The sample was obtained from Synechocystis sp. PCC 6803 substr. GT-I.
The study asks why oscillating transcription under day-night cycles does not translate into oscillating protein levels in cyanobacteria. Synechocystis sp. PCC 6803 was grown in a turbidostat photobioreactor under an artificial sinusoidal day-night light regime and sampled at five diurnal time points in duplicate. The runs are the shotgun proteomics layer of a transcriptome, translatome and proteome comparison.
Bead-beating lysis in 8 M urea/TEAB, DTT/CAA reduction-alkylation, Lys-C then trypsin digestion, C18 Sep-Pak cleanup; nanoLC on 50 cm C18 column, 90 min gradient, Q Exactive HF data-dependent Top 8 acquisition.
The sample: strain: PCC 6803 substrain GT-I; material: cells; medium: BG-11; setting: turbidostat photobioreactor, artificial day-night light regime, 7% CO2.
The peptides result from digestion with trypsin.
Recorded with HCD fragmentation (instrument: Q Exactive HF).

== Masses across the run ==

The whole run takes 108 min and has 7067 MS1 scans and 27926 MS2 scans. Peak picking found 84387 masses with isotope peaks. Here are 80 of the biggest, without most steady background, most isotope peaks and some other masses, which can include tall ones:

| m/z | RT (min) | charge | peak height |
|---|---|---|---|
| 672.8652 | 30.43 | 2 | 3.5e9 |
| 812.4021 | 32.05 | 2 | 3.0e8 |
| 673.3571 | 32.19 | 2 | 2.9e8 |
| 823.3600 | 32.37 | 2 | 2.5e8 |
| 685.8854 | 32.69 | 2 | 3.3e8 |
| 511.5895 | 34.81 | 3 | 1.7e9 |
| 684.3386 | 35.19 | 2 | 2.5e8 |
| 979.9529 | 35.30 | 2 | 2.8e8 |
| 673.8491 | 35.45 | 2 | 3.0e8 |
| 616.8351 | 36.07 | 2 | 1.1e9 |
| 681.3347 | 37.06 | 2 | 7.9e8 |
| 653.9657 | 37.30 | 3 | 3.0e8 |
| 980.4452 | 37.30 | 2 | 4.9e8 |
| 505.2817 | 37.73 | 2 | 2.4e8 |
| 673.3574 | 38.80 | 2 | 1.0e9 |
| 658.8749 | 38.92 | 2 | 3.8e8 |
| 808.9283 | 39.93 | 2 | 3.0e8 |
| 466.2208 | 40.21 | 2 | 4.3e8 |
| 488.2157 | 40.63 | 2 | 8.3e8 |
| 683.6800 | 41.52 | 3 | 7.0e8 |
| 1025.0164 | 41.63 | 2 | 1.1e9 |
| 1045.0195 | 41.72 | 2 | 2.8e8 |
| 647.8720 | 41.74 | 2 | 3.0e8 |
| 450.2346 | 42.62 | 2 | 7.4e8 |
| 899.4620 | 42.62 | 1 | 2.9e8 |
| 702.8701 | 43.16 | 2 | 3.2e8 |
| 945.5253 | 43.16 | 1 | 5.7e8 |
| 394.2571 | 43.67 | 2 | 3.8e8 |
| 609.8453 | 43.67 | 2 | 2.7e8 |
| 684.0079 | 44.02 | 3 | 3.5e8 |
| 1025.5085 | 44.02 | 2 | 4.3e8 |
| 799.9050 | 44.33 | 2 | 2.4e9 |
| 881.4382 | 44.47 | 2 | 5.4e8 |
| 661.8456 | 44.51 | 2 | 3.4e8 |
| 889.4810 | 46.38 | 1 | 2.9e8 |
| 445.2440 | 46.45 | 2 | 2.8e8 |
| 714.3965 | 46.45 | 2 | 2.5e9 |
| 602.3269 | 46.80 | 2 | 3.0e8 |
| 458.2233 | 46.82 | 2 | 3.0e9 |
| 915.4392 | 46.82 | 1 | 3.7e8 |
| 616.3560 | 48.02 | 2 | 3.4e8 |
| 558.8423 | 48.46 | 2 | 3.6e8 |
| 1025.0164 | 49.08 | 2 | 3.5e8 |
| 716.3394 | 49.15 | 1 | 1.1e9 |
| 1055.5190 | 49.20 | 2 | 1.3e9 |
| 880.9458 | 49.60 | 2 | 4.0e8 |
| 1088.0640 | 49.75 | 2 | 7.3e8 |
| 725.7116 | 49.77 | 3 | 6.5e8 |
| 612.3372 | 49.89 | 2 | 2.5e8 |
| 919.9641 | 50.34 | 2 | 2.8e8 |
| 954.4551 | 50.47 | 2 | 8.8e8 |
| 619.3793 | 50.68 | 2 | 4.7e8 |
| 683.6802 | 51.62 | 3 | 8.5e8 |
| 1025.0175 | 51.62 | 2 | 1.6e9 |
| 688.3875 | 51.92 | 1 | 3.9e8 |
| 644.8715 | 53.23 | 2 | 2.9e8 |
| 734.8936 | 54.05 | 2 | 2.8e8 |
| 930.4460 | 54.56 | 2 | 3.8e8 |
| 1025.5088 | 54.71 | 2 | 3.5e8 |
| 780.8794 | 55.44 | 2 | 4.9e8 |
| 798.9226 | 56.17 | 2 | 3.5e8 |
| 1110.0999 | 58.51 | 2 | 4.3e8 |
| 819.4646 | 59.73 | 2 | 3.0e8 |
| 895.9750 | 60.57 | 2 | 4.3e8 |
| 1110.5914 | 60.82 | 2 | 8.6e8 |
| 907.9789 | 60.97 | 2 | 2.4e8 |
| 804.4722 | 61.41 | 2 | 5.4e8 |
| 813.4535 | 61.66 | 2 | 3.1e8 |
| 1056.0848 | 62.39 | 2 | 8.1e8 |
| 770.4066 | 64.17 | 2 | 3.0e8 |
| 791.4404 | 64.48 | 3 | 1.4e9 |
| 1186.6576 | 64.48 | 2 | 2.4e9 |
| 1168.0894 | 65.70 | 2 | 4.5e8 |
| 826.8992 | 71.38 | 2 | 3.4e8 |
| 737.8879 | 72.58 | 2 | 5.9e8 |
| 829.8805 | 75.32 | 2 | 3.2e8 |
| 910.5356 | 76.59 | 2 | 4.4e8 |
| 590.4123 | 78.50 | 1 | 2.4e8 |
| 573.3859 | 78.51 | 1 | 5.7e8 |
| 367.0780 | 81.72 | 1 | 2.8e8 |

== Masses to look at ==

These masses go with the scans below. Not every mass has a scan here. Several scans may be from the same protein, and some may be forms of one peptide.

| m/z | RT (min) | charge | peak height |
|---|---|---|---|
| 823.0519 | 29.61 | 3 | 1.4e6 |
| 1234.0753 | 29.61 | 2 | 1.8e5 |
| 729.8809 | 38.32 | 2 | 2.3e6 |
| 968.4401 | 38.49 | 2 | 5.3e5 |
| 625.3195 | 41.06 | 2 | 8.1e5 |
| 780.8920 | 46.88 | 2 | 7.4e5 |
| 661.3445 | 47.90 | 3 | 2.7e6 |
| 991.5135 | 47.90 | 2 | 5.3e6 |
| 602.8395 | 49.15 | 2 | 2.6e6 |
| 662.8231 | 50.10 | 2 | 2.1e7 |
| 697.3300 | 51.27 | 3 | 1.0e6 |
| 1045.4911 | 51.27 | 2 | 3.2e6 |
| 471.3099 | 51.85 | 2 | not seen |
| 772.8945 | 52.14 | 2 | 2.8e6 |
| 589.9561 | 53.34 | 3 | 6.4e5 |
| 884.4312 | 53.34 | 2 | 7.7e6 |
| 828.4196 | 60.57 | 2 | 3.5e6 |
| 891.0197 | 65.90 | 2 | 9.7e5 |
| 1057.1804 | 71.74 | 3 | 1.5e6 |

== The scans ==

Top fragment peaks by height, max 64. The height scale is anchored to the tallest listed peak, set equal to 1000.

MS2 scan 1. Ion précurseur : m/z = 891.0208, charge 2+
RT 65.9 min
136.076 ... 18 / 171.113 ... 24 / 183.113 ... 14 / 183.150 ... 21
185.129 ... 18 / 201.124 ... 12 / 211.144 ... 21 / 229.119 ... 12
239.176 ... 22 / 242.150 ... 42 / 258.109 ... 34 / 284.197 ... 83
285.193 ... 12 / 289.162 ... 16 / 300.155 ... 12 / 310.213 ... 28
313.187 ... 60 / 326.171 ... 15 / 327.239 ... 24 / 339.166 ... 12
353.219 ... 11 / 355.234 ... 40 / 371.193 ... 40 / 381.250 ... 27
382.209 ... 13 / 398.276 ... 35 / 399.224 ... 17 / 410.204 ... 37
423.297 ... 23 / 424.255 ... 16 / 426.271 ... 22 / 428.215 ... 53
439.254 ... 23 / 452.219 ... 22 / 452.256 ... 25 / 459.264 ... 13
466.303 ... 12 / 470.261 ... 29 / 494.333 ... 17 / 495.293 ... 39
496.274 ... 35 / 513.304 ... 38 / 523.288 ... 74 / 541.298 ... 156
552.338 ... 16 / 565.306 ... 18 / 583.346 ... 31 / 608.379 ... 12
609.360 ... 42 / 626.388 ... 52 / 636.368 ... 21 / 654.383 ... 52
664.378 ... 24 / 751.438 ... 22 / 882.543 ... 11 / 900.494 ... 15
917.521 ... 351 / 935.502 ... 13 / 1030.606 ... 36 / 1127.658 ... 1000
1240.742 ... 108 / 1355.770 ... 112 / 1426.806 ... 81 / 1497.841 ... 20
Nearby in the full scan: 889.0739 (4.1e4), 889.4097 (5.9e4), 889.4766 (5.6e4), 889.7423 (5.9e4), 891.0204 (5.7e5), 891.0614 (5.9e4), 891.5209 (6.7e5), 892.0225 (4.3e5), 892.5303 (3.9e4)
Peak assignments: y3 +GGR 289.162, y5 +IY 565.306, y6 +V 664.378, y9 +PGV 917.521, y9++ 459.264, y10 +I 1030.606, y11 +P 1127.658, y12 +L 1240.742, y13 +D 1355.770, y14 +A 1426.806, y15 +A 1497.841, b2 +LG 171.113, b3 +L 284.197, b4 +A 355.234, b5 +A 426.271, b6 +D 541.298, b7 +L 654.383, b8 +P 751.438, y9-NH3 900.494, b6-H2O 523.288, b7-H2O 636.368, a4 327.239, a5 398.276, a6 513.304, a7 626.388, internal-LP-CO 183.150, internal-LA 185.129, internal-DL-CO 201.124, internal-LP 211.144, internal-DL 229.119, internal-GLA 242.150, internal-AAD 258.109, internal-ADL 300.155, internal-GLAA 313.187, internal-DLP 326.171, internal-PGVV 353.219, internal-LAAD 371.193, internal-DLPI 439.254, internal-PGVVI 466.303, imm Y 136.076
Putative IDs: {"LGLAADLPIPGVVIYGGR": 0.99}

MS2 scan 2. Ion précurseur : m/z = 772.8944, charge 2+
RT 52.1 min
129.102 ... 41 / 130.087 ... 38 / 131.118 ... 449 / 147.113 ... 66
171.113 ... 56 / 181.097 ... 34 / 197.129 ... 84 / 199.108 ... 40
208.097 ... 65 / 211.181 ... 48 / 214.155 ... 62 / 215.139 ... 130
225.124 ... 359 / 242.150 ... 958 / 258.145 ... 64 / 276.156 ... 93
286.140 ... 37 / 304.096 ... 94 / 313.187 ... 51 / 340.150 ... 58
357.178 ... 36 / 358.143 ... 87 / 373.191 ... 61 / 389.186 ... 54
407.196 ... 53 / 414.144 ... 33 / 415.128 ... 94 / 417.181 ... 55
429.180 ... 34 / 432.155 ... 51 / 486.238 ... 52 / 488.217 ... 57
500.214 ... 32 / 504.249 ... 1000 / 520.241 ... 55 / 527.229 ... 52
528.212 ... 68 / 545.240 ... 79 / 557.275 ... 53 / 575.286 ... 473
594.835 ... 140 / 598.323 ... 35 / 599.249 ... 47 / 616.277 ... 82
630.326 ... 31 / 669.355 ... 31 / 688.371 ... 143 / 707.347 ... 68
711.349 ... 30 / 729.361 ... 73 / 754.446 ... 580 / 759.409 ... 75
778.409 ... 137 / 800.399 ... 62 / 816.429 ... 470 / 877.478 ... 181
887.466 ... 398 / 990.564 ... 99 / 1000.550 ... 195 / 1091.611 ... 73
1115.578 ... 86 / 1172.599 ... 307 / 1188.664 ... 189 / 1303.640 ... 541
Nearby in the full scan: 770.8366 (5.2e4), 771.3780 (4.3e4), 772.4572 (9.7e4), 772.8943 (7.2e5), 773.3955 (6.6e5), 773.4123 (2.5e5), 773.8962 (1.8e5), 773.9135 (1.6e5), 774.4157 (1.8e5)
Peak assignments: y1 +K 147.113, y2 +E 276.156, y3 +M 407.196, y4 +P 504.249, y5 +A 575.286, y6 +I 688.371, y7 +A 759.409, y8 +G 816.429, y9 +A 887.466, y10 +L 1000.550, y11 +D 1115.578, y12 +G 1172.599, y13 +M 1303.640, b2 +LQ 242.150, b3 +M 373.191, b5 +GD 545.240, b7 +LA 729.361, y1-H2O 129.102, y1-NH3 130.087, y2-H2O 258.145, y3-H2O 389.186, y4-H2O 486.238, y5-H2O 557.275, y14-H2O++ 707.347, b2-NH3 225.124, b5-H2O 527.229, b5-NH3 528.212, b7-H2O 711.349, a2 214.155, internal-GDL 286.140, internal-MGD 304.096, internal-LAGA 313.187, internal-GDLA 357.178, internal-PME 358.143, internal-MGDL 417.181, internal-APME 429.180, internal-QMGD 432.155
Putative IDs: {"LQMGDLAGAIAPMEK": 0.99}
Looks chimeric with: ELDPTLVNEQFLK (2+), giving y6 778.409, y7 877.478, y8 990.564, y9 1091.611, y10 1188.664

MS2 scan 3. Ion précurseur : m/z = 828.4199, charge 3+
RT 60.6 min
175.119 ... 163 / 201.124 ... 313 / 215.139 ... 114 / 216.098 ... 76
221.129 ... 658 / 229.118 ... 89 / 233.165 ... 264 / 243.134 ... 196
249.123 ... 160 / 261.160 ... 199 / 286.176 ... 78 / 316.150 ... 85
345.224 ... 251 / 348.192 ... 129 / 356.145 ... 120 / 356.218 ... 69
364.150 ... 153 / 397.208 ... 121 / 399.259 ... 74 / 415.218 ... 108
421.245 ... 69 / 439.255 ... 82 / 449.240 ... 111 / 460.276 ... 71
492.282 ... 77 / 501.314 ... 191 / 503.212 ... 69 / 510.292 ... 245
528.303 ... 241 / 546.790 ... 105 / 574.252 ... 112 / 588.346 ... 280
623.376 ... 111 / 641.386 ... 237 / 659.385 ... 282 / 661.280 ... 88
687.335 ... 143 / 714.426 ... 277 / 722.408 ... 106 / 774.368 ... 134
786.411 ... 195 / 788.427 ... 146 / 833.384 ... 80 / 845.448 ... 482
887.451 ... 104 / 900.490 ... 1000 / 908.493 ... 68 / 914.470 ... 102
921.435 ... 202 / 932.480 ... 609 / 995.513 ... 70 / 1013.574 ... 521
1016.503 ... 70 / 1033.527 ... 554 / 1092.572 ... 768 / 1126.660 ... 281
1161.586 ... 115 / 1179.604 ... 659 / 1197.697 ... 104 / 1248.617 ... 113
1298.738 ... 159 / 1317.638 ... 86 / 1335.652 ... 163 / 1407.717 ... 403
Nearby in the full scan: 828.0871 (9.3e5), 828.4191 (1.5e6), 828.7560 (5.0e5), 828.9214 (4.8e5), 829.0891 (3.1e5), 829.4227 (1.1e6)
Peak assignments: y1 +R 175.119, y3 +GI 345.224, y5 +GV 501.314, y6 +S 588.346, y7 +A 659.385, y8 +E 788.427, y9 +G 845.448, y10 +S 932.480, y11 +T 1033.527, y12 +Q 1161.586, y13 +S 1248.617, y14 +S 1335.652, b2 +FL 261.160, b3 +S 348.192, b8 921.435, y10-H2O 914.470, y14-H2O 1317.638, b9-H2O 1016.503, a2 233.165, internal-ASG 216.098, internal-PEE 356.145, internal-PEEF 503.212, internal-PEEFA 574.252, internal-PEEFAI 687.335
Putative IDs: {"FLSPEEFAILSSQTSGEASGVGIR at M+1": 0.99}

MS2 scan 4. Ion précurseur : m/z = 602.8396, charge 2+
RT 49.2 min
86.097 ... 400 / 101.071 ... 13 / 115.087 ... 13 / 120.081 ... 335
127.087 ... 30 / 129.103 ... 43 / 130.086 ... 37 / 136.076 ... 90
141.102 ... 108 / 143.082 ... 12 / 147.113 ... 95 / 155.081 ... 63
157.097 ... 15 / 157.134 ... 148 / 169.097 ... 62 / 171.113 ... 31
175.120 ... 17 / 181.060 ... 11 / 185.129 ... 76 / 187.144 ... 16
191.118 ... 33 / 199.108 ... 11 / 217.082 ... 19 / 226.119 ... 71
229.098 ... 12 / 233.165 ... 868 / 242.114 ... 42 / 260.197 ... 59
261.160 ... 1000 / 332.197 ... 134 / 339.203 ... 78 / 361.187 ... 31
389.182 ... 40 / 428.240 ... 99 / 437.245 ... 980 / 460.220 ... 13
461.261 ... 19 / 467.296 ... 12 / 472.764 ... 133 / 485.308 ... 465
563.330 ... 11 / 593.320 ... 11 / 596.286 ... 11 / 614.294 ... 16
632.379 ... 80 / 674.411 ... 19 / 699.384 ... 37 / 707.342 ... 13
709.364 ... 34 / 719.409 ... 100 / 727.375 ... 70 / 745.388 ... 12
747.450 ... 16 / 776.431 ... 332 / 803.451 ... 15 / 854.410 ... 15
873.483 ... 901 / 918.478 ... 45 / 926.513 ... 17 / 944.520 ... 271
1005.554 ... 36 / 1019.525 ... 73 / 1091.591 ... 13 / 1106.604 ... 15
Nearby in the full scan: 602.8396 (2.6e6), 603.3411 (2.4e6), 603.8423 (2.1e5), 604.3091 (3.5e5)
Peak assignments: y1 +K 147.113, y2 +L 260.197, y4 +PQ 485.308, y5 +F 632.379, y6 +S 719.409, y7 +G 776.431, y8 +P 873.483, y8++ 437.245, y9 +A 944.520, y9++ 472.764, y10 +F 1091.591, b2 +LF 261.160, b3 +A 332.197, y1-H2O 129.103, y1-NH3 130.086, y4-H2O 467.296, y8-H2O++ 428.240, y9-H2O 926.513, a2 233.165, internal-PG-CO 127.087, internal-AP-CO 141.102, internal-PG 155.081, internal-AP 169.097, internal-PQ 226.119, internal-PGS 242.114, internal-PQL 339.203, internal-PGSF 389.182, internal-SFPQ 460.220, internal-PGSFPQ 614.294, imm L/I 86.097, imm Q 101.071, imm F 120.081
Putative IDs: {"LFAPGSFPQLK": 0.99}

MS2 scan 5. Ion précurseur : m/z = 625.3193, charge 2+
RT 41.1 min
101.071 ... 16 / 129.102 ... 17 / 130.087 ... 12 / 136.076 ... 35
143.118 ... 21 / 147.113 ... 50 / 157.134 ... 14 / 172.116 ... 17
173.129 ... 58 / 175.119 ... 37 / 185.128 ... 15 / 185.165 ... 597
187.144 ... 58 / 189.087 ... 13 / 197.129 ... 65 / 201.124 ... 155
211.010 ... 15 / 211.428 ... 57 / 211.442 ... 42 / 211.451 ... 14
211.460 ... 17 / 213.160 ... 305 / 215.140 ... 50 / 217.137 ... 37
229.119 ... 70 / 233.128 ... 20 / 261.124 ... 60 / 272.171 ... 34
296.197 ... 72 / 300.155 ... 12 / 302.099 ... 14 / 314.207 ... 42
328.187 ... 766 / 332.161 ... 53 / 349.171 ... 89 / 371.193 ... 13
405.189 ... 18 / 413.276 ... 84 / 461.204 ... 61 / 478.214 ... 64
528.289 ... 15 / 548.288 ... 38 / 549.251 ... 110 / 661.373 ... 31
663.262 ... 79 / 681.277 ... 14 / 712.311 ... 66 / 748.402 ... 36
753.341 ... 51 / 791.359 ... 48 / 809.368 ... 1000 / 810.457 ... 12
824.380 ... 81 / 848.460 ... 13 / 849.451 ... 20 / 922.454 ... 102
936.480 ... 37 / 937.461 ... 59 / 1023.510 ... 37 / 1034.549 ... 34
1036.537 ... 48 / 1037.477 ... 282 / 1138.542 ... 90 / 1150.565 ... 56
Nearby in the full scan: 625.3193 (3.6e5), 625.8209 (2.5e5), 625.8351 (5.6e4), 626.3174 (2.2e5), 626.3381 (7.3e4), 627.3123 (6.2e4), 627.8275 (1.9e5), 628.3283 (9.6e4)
Peak assignments: y1 +K 147.113, y3 +SD 349.171, y4 +E 478.214, y5 +A 549.251, y6 +Y 712.311, y7 +P 809.368, y7++ 405.189, y8 +I 922.454, y9 +D 1037.477, y10 +L 1150.565, b2 +VL 213.160, b3 +D 328.187, y1-H2O 129.102, y1-NH3 130.087, y7-H2O 791.359, a2 185.165, internal-LD-CO 201.124, internal-LD 229.119, internal-PY-CO 233.128, internal-PY 261.124, internal-PYA 332.161, internal-PYAE 461.204, internal-PYAESD 663.262, imm Y 136.076
Putative IDs: {"VLDIPYAESDK": 0.99}

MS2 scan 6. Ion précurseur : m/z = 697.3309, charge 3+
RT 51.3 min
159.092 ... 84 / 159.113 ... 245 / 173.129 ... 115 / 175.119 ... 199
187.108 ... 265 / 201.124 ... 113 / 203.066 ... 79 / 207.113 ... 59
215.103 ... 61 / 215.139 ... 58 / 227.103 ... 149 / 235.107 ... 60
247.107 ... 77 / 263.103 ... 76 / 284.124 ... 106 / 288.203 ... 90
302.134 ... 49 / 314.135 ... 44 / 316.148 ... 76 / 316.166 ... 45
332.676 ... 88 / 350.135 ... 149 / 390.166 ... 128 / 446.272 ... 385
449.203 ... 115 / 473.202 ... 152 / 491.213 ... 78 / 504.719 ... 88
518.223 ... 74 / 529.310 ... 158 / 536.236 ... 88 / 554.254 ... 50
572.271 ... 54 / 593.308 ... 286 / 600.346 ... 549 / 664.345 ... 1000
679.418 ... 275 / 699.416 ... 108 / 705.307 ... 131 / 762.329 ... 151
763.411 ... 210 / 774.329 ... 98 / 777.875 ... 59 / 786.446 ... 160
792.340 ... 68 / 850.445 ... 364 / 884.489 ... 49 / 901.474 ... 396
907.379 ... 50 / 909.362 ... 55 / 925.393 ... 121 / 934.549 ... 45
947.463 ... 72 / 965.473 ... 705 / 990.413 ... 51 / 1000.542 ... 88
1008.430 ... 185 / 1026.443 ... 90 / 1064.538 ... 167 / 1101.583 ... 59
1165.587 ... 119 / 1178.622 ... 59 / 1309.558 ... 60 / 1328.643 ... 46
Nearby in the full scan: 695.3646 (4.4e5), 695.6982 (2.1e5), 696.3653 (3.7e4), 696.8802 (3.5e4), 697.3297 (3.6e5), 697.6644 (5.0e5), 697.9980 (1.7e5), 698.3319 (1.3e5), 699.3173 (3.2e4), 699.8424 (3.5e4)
Peak assignments: y1 +R 175.119, y2 +L 288.203, y4 +GT 446.272, y5 +M(+15.99) 593.308, y6 +A 664.345, y6++ 332.676, y7 +V 763.411, y8 +S 850.445, y9 +D 965.473, y10 +V 1064.538, y11 +T 1165.587, y12 +Y 1328.643, y14++ +PE 777.875, b2 +VS 187.108, b4 +FD 449.203, b5 +S 536.236, b7 +PE 762.329, b8 +Y 925.393, b9 +T 1026.443, y5-CH4SO 529.310, y6-CH4SO 600.346, y7-CH4SO 699.416, y8-CH4SO 786.446, y9-CH4SO 901.474, y9-H2O 947.463, y10-CH4SO 1000.542, y11-CH4SO 1101.583, b3-H2O 316.166, b5-H2O 518.223, b8-H2O 907.379, b9-H2O 1008.430, b12-H2O 1309.558, a2 159.113, internal-TV-CO 173.129, internal-TV 201.124, internal-DS 203.066, internal-SF-CO 207.113, internal-VD 215.103, internal-TL 215.139, internal-PE 227.103, internal-SF 235.107, internal-FD 263.103, internal-VDS-H2O 284.124, internal-VDS 302.134, internal-SPE 314.135, internal-TVD 316.148, internal-SFD 350.135, internal-PEY 390.166, internal-PEYT 491.213, internal-PEYTVD 705.307
Putative IDs: {"VSFDSPEYTVDSVAM(+15.99)GTLR": 0.99}

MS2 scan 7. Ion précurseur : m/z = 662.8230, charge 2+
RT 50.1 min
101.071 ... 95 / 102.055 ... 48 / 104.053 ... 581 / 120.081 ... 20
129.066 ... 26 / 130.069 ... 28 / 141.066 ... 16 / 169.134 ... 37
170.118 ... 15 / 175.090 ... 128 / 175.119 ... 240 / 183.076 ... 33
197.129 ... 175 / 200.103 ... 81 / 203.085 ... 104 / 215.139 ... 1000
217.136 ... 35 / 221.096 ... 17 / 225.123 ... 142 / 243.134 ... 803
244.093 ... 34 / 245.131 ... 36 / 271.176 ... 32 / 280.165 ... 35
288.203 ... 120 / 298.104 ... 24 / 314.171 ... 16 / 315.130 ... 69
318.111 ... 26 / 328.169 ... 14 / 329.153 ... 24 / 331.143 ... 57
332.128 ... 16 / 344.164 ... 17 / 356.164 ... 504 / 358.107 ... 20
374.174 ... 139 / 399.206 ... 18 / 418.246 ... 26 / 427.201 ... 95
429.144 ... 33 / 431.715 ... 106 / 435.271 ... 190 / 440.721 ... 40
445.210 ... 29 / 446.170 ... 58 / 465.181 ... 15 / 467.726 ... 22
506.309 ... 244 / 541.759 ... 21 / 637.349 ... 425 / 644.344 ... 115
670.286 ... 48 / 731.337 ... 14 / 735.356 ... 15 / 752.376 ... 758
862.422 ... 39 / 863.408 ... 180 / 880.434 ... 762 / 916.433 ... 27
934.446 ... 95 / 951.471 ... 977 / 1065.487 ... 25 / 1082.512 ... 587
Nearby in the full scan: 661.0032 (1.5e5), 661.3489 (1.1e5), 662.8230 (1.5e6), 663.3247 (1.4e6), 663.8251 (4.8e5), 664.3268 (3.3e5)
Peak assignments: y1 +R 175.119, y2 +I 288.203, y3 +F 435.271, y4 +A 506.309, y5 +M 637.349, y6 +D 752.376, y7 +Q 880.434, y7++ 440.721, y8 +A 951.471, y9 +M 1082.512, y9++ 541.759, b2 +EL 243.134, b3 +M 374.174, b4 +A 445.210, y2-NH3 271.176, y3-NH3 418.246, y6-NH3 735.356, y7-H2O 862.422, y7-NH3 863.408, y7-H2O++ 431.715, y8-NH3 934.446, y8-NH3++ 467.726, y9-NH3 1065.487, b2-H2O 225.123, b3-H2O 356.164, b4-H2O 427.201, b6-H2O 670.286, a1 102.055, a2 215.139, internal-MA-CO 175.090, internal-AQ 200.103, internal-MA 203.085, internal-LM-CO 217.136, internal-QD 244.093, internal-LM 245.131, internal-AQD 315.130, internal-DMA 318.111, internal-MAQ 331.143, internal-MAQD 446.170, internal-DMAF 465.181, imm Q 101.071, imm M 104.053, imm F 120.081
Putative IDs: {"ELMAQDMAFIR": 0.99}

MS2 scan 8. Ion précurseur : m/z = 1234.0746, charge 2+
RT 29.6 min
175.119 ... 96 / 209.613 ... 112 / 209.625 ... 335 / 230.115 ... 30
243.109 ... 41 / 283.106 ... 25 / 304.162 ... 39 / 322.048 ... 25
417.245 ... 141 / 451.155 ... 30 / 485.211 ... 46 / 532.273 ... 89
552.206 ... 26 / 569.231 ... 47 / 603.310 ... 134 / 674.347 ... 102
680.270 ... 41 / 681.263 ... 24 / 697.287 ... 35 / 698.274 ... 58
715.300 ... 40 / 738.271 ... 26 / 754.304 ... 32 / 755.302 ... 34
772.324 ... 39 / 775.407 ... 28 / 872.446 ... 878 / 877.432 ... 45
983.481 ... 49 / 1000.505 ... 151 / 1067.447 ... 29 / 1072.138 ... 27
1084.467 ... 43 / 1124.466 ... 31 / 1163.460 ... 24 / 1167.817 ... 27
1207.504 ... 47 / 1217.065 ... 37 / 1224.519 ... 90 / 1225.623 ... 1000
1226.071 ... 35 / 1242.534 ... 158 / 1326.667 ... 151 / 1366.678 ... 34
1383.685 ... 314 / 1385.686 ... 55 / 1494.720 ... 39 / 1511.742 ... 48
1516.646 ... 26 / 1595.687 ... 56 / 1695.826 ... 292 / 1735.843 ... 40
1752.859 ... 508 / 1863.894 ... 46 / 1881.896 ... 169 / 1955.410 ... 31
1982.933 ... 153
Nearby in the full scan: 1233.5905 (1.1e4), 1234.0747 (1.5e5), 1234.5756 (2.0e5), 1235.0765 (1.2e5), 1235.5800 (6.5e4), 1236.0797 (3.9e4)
Peak assignments: y1 +R 175.119, y2 +E 304.162, y3 +L 417.245, y4 +D 532.273, y5 +A 603.310, y6 +A 674.347, y8 +PT 872.446, y9 +Q 1000.505, y11 +PQ 1225.623, y12 +T 1326.667, y13 +G 1383.685, y14 +Q 1511.742, y16 +PS 1695.826, y17 +G 1752.859, y18 +E 1881.896, y19 +T 1982.933, b3 +GNA 243.109, b5 +NQ 485.211, b7 +TE 715.300, b8 +G 772.324, b11 +PSQ 1084.467, b13 +GT 1242.534, y9-NH3 983.481, y14-NH3 1494.720, y18-H2O 1863.894, b6-NH3 569.231, b7-H2O 697.287, b7-NH3 698.274, b8-NH3 755.302, b11-NH3 1067.447, b12-NH3 1124.466, b13-H2O 1224.519, internal-QT 230.115
Putative IDs: {"GNANQTEGPSQGTPQQPTAADLER": 0.99}

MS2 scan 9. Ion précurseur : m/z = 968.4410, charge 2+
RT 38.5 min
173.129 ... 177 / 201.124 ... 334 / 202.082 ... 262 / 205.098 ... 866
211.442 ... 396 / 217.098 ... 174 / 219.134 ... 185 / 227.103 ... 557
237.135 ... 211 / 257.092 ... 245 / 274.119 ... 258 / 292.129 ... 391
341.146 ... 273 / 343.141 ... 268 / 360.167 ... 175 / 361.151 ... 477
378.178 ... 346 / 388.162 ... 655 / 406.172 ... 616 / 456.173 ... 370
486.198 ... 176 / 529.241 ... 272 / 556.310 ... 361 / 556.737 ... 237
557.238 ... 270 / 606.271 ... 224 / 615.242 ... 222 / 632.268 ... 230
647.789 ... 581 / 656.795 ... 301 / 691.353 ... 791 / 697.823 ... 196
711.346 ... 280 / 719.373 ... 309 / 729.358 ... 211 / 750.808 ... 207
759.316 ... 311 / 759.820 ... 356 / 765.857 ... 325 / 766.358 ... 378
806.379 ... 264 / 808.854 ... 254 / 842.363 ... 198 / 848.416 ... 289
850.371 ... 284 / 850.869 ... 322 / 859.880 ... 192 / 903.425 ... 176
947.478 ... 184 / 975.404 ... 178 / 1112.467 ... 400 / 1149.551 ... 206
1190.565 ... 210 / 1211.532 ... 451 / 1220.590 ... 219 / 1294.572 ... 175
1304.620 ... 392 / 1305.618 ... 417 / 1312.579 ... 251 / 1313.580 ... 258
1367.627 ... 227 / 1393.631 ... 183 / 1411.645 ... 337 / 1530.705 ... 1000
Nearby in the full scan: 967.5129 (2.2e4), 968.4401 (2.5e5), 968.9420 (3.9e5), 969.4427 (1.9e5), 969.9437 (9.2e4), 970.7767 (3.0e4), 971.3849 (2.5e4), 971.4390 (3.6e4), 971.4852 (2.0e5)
Peak assignments: y5 691.353, y6 +D 806.379, y9 +TEI 1149.551, y10 +A 1220.590, y11 +M(+15.99) 1367.627, b4 456.173, a2 202.082
Putative IDs: {"NDPELM(+15.99)ATEIDPQYQR": 0.90}

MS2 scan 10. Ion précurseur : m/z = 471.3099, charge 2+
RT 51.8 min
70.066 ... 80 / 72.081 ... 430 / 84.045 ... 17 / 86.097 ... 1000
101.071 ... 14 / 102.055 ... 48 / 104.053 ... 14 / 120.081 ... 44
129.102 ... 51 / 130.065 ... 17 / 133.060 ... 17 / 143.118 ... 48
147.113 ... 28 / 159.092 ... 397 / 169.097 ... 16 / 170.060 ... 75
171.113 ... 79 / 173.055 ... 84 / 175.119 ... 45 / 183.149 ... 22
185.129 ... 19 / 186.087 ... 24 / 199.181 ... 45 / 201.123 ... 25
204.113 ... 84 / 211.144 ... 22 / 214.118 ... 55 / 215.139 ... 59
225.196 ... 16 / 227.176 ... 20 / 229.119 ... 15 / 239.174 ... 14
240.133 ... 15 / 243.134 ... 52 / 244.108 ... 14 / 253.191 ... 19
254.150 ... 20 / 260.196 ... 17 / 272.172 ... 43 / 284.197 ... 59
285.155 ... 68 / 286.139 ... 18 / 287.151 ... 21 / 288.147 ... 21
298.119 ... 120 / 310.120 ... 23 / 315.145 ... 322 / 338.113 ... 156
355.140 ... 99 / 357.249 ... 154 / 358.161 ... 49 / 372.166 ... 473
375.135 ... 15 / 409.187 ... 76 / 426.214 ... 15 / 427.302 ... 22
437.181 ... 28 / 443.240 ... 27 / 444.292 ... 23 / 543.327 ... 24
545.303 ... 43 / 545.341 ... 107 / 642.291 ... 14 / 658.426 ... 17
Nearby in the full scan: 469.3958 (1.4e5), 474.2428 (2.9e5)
Peak assignments: y1 +R 175.119, y4 +VLG 444.292, y5 +T 545.341, y6 +I 658.426, b2 +LG 171.113, b3 +L 284.197, a2 143.118, imm V 72.081, imm L/I 86.097
Putative IDs: {"LGLITVLGR": 0.95}

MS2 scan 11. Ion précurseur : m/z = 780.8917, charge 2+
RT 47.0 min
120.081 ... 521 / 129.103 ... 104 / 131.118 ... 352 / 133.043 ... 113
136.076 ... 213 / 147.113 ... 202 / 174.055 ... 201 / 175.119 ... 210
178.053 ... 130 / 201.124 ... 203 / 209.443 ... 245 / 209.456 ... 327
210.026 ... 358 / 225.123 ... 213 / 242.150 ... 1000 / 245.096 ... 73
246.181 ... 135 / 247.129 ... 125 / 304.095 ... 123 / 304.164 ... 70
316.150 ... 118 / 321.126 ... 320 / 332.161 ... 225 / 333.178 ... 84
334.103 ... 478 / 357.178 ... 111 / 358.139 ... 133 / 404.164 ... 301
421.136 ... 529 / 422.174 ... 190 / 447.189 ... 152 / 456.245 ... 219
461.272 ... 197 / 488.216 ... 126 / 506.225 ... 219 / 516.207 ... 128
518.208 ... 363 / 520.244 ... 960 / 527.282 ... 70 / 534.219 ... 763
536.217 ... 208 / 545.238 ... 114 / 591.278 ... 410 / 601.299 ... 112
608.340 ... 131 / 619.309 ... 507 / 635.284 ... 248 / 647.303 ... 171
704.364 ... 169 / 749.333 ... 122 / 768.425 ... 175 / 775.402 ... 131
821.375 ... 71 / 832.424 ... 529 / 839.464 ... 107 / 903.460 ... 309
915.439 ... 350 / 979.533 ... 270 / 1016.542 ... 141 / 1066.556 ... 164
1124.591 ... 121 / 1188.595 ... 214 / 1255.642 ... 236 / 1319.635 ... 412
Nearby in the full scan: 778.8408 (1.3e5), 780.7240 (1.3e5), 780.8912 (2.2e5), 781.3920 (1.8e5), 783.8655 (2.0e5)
Compared with scan 2, the neutral mass is about 15.99 Da heavier. Recurring here: that scan's b2, b5 and y1. Moved by the same mass: that scan's y4 to 520.244, y5 to 591.278, y6 to 704.364, y7 to 775.402, y8 to 832.424.
Peak assignments: y1 +K 147.113, y4 +PM(+15.99)E 520.244, y5 +A 591.278, y6 +I 704.364, y7 +A 775.402, y8 +G 832.424, y9 +A 903.460, y10 +L 1016.542, y12 +GD 1188.595, y13 +M 1319.635, b2 +LQ 242.150, b5 +MGD 545.238, y1-H2O 129.103, y4-CH4SO 456.245, y5-CH4SO 527.282, y8-CH4SO 768.425, y9-CH4SO 839.464, y12-CH4SO 1124.591, y13-CH4SO 1255.642, b2-NH3 225.123, internal-MGD 304.095, internal-GDLA 357.178
Putative IDs: {"LQMGDLAGAIAPM(+15.99)EK": 0.99}

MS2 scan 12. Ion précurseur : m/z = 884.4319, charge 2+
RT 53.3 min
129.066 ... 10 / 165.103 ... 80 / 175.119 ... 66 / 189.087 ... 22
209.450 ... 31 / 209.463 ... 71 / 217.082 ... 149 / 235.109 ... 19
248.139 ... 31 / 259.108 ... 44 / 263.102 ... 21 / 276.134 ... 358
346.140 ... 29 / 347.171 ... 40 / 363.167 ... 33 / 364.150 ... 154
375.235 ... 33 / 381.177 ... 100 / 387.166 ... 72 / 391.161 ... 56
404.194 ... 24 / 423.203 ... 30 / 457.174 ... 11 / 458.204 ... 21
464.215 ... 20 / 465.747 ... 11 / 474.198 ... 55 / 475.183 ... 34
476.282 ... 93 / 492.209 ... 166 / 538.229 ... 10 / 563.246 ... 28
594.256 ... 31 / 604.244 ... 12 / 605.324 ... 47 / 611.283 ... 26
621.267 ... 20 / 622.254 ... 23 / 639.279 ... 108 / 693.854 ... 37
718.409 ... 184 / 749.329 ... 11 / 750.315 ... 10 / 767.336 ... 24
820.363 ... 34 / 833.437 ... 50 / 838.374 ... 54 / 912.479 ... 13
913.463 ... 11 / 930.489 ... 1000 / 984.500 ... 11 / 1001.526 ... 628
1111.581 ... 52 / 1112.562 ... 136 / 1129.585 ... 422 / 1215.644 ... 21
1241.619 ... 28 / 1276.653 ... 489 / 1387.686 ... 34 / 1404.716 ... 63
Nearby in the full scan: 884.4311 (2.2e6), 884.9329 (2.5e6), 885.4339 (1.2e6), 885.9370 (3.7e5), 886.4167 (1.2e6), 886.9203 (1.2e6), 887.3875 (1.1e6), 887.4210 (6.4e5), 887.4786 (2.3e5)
Peak assignments: y1 +R 175.119, y3 +SL 375.235, y4 +T 476.282, y5 +E 605.324, y6 +L 718.409, y7 +D 833.437, y8 +P 930.489, y8++ 465.747, y9 +A 1001.526, y10 +Q 1129.585, y11 +F 1276.653, y12 +Q 1404.716, b2 +TD 217.082, b3 +F 364.150, b4 +Q 492.209, b5 +F 639.279, b6 +Q 767.336, b7 +A 838.374, y8-H2O 912.479, y8-NH3 913.463, y9-NH3 984.500, y10-H2O 1111.581, y10-NH3 1112.562, y12-NH3 1387.686, y12-H2O++ 693.854, b3-H2O 346.140, b4-H2O 474.198, b4-NH3 475.183, b5-H2O 621.267, b5-NH3 622.254, b6-H2O 749.329, b6-NH3 750.315, b7-H2O 820.363, a2 189.087, a4 464.215, a5 611.283, internal-DF-CO 235.109, internal-FQ-CO 248.139, internal-DF 263.102, internal-FQ 276.134, internal-FQA 347.171, internal-DFQ 391.161, internal-QFQ 404.194, internal-FQF 423.203, internal-DFQF 538.229
Putative IDs: {"TDFQFQAPDLETSLR": 0.99}

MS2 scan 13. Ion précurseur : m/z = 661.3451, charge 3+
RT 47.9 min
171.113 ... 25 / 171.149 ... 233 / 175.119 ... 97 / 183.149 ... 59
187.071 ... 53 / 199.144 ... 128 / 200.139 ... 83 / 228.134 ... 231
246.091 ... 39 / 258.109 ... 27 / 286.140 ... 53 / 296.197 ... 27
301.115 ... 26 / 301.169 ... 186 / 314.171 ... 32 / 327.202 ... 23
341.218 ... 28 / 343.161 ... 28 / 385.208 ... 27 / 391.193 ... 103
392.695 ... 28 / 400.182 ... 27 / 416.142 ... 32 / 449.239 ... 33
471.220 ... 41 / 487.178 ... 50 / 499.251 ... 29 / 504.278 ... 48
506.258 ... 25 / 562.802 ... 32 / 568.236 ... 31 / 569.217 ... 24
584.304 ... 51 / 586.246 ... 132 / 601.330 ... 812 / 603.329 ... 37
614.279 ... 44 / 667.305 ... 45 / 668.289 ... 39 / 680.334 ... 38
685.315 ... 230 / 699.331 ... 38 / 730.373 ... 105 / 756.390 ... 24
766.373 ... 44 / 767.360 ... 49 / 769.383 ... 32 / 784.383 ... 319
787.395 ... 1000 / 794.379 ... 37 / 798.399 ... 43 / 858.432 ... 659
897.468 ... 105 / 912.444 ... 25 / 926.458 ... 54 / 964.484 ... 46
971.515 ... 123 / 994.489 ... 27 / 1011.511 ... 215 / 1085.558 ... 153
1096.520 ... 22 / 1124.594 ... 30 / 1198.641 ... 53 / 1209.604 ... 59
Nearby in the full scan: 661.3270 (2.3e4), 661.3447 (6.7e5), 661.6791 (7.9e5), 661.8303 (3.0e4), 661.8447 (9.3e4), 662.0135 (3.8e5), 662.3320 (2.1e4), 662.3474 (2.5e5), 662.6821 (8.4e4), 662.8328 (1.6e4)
Peak assignments: y1 +R 175.119, y3 +SE 391.193, y4 +I 504.278, y5 +P 601.330, y5++ 301.169, y6 +E 730.373, y7 +G 787.395, y8 +A 858.432, y9 +L 971.515, y10 +N 1085.558, y11 +I 1198.641, b2 +VV 199.144, b3 +D 314.171, b5 +GQ 499.251, b6 +D 614.279, b7 +A 685.315, b8 +V 784.383, b9 +I 897.468, b10 +N 1011.511, b11 +L 1124.594, y5-NH3 584.304, y7-H2O 769.383, b7-H2O 667.305, b7-NH3 668.289, b8-H2O 766.373, b8-NH3 767.360, b10-NH3 994.489, a2 171.149, a8 756.390, internal-AV 171.113, internal-DA 187.071, internal-IN-CO 200.139, internal-IN 228.134, internal-AGE 258.109, internal-DAV 286.140, internal-DGQ 301.115, internal-VIN 327.202, internal-INL 341.218, internal-VDGQ 400.182, internal-DGQD 416.142
Putative IDs: {"VVDGQDAVINLAGEPISER": 0.99}

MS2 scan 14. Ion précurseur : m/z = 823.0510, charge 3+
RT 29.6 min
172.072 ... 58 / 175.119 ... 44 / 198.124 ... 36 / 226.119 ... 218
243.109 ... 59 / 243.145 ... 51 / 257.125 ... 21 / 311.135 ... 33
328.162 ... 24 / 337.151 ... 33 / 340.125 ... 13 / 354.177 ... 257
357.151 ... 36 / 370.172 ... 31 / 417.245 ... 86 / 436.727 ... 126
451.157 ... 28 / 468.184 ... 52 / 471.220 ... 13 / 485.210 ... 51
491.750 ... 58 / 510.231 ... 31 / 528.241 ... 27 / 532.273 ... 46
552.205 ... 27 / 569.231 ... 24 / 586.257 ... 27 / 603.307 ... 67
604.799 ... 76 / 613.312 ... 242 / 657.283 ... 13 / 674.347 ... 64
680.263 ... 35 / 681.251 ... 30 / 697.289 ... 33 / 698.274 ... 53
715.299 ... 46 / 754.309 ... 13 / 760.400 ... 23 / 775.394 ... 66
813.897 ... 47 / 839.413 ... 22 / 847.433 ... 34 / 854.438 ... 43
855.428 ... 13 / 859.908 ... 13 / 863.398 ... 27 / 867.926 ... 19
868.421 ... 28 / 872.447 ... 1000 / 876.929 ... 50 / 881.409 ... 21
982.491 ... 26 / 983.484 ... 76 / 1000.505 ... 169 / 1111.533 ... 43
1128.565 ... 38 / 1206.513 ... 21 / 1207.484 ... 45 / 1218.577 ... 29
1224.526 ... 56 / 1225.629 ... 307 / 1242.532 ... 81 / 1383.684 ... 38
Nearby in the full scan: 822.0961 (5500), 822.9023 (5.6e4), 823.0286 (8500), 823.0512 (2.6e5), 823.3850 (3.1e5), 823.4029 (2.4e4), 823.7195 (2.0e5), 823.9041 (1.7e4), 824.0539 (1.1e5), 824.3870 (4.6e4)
The same neutral mass as scan 8, in a different charge state and at about the same time. Shared peaks include scan 8's y1, y3, y4, y5, y6, y8, y9 and y13.
Peak assignments: y1 +R 175.119, y3 +LE 417.245, y4 +D 532.273, y5 +A 603.307, y6 +A 674.347, y7 +T 775.394, y8 +P 872.447, y8++ 436.727, y9 +Q 1000.505, y10 +Q 1128.565, y11++ +P 613.312, y13 +GT 1383.684, y17++ 876.929, b2 +GN 172.072, b3 +A 243.109, b4 +N 357.151, b5 +Q 485.210, b6 +T 586.257, b7 +E 715.299, b13 1242.532, y8-H2O 854.438, y8-NH3 855.428, y9-H2O 982.491, y9-NH3 983.484, y9-H2O++ 491.750, y10-NH3 1111.533, y11-NH3++ 604.799, y16-H2O++ 839.413, y17-H2O++ 867.926, y17-NH3++ 868.421, b4-NH3 340.125, b5-NH3 468.184, b6-NH3 569.231, b7-H2O 697.289, b7-NH3 698.274, b8-H2O 754.309, b13-H2O 1224.526, internal-PQ-CO 198.124, internal-PQ 226.119, internal-QQ 257.125, internal-PQQ 354.177, internal-GPSQ 370.172, internal-PSQGT 471.220
Putative IDs: {"GNANQTEGPSQGTPQQPTAADLER": 0.99}

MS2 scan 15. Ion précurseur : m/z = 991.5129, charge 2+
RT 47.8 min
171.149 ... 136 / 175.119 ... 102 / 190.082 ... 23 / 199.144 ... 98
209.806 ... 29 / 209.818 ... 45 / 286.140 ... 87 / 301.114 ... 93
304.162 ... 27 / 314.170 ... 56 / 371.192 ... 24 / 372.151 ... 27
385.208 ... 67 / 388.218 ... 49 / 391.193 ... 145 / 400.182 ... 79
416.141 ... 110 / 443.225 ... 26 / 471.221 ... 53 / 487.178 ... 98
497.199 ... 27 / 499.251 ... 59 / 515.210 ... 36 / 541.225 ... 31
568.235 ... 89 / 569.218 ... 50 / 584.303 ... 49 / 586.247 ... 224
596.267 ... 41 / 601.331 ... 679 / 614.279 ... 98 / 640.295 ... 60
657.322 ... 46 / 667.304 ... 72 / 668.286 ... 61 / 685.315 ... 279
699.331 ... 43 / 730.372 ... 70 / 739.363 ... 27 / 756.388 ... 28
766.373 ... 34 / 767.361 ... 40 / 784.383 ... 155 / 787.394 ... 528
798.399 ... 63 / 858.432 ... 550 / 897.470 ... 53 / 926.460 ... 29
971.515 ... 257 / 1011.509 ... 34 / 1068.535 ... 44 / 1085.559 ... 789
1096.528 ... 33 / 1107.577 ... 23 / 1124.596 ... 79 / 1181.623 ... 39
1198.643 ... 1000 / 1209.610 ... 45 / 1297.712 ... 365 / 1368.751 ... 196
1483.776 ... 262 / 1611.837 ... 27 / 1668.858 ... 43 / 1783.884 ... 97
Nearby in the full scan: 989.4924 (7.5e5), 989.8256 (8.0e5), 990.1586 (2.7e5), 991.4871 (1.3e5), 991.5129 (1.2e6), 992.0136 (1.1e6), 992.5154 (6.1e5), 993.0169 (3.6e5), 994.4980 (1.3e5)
Same neutral mass as scan 13, at another charge and at about the same time. The peaks in common include scan 13's y3, y5, y6, y7, y8, y9, y10 and y11.
Peak assignments: y1 +R 175.119, y2 +E 304.162, y3 +S 391.193, y5 +PI 601.331, y6 +E 730.372, y7 +G 787.394, y8 +A 858.432, y9 +L 971.515, y10 +N 1085.559, y11 +I 1198.643, y12 +V 1297.712, y13 +A 1368.751, y14 +D 1483.776, y15 +Q 1611.837, y16 +G 1668.858, y17 +D 1783.884, b2 +VV 199.144, b3 +D 314.170, b4 +G 371.192, b5 +Q 499.251, b6 +D 614.279, b7 +A 685.315, b8 +V 784.383, b9 +I 897.470, b10 +N 1011.509, b11 +L 1124.596, y5-NH3 584.303, y10-NH3 1068.535, y11-NH3 1181.623, b6-H2O 596.267, b7-H2O 667.304, b7-NH3 668.286, b8-H2O 766.373, b8-NH3 767.361, b11-NH3 1107.577, a2 171.149, a7 657.322, a8 756.388, internal-DAV 286.140, internal-DGQ 301.114, internal-GQDA 372.151, internal-VDGQ 400.182, internal-DGQD 416.141
Putative IDs: {"VVDGQDAVINLAGEPISER": 0.99}

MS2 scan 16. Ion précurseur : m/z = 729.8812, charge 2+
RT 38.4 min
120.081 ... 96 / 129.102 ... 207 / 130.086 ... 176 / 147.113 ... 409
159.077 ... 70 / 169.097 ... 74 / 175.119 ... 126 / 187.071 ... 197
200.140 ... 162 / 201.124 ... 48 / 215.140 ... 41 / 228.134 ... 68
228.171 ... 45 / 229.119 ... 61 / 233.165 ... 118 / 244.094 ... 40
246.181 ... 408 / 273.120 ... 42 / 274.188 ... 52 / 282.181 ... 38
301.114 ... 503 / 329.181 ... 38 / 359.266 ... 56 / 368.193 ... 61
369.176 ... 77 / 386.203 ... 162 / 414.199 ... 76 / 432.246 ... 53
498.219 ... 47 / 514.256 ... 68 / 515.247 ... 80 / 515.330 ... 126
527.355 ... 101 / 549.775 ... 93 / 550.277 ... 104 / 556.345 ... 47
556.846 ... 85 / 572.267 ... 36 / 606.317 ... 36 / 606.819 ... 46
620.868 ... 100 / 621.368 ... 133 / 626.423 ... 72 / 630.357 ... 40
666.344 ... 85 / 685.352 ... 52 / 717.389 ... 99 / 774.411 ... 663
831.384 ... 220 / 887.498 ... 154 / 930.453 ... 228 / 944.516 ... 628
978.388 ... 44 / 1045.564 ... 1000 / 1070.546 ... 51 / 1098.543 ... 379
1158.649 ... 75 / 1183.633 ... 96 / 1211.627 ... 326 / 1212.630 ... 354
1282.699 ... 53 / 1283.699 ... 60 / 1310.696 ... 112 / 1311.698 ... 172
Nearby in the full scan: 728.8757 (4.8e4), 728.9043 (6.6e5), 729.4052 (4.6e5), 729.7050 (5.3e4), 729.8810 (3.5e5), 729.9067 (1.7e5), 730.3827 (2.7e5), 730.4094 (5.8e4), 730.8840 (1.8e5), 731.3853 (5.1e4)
Peak assignments: y1 +R 175.119, y2 +V 274.188, y4 +QI 515.330, y5 +D 630.357, y6 +S 717.389, y7 +G 774.411, y8 +L 887.498, y9 +G 944.516, y10 +T 1045.564, y11 +I 1158.649, b2 +GE 187.071, b3 +N 301.114, b4 +I 414.199, b5 +T 515.247, b6 +G 572.267, b7 +L 685.352, b5-NH3 498.219, a2 159.077, a3 273.120, a4 386.203, internal-NI-CO 200.140, internal-IT 215.140, internal-NI 228.134, internal-EN 244.094, internal-NIT 329.181
Putative IDs: {"GENITGLGSDQIVR": 0.99}
Looks chimeric with: TDETRLDVPAIVK (2+), giving y1 147.113, y2 246.181, y3 359.266, y5 527.355, y6 626.423, b7 831.384, b8 930.453, b10 1098.543, b11 1211.627, b12 1310.696

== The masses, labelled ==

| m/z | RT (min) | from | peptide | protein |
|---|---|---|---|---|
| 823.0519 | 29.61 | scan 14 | GNANQTEGPSQGTPQQPTAADLER | Sll0931 protein (P72868) |
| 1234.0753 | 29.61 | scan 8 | GNANQTEGPSQGTPQQPTAADLER | Sll0931 protein (P72868) |
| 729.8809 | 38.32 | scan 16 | GENITGLGSDQIVR | livF |
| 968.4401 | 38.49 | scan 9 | NDPELM(+15.99)ATEIDPQYQR | ctpB |
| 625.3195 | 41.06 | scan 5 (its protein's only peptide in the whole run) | VLDIPYAESDK | dnaE-N (rests on one peptide) |
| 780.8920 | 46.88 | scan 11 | LQMGDLAGAIAPM(+15.99)EK | Sll0931 protein (P72868) |
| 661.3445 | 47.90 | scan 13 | VVDGQDAVINLAGEPISER | slr1223 |
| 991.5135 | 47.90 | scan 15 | VVDGQDAVINLAGEPISER | slr1223 |
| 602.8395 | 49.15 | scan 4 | LFAPGSFPQLK | slr1223 |
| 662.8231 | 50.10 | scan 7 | ELMAQDMAFIR | rfbD |
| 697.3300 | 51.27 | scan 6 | VSFDSPEYTVDSVAM(+15.99)GTLR | rfbD |
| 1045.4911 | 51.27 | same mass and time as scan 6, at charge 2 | VSFDSPEYTVDSVAM(+15.99)GTLR | rfbD |
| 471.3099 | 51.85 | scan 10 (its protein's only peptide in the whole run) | LGLITVLGR | sll1879 (rests on one peptide) |
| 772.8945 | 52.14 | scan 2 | LQMGDLAGAIAPMEK | Sll0931 protein (P72868) |
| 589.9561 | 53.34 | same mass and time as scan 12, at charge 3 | TDFQFQAPDLETSLR | slr1223 |
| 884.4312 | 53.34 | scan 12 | TDFQFQAPDLETSLR | slr1223 |
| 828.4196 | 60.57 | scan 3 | FLSPEEFAILSSQTSGEASGVGIR at M+1 | ctpB |
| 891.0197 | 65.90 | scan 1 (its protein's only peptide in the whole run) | LGLAADLPIPGVVIYGGR | Slr1110 protein (P72764) (rests on one peptide) |
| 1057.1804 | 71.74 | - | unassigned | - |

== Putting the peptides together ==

- Scans 2, 8, 11 and 14: 2 peptides of Sll0931 protein (sll0931, P72868). These scans cover residues 34-57 and 87-101 of its 156 residues.
- Scans 3 and 9: 2 peptides of Carboxyl-terminal-processing protease (ctpB, P75023). These scans cover residues 124-147 and 417-432 of its 462 residues.
- Scans 4, 12, 13 and 15: 3 peptides of Epimerase family protein slr1223 (slr1223, P73467). These scans cover residues 40-50, 65-83 and 288-302 of its 307 residues.
- Scans 6 and 7: 2 peptides of GDP-mannose 4,6-dehydratase (rfbD, P72586). These scans cover residues 96-114 and 344-354 of its 362 residues.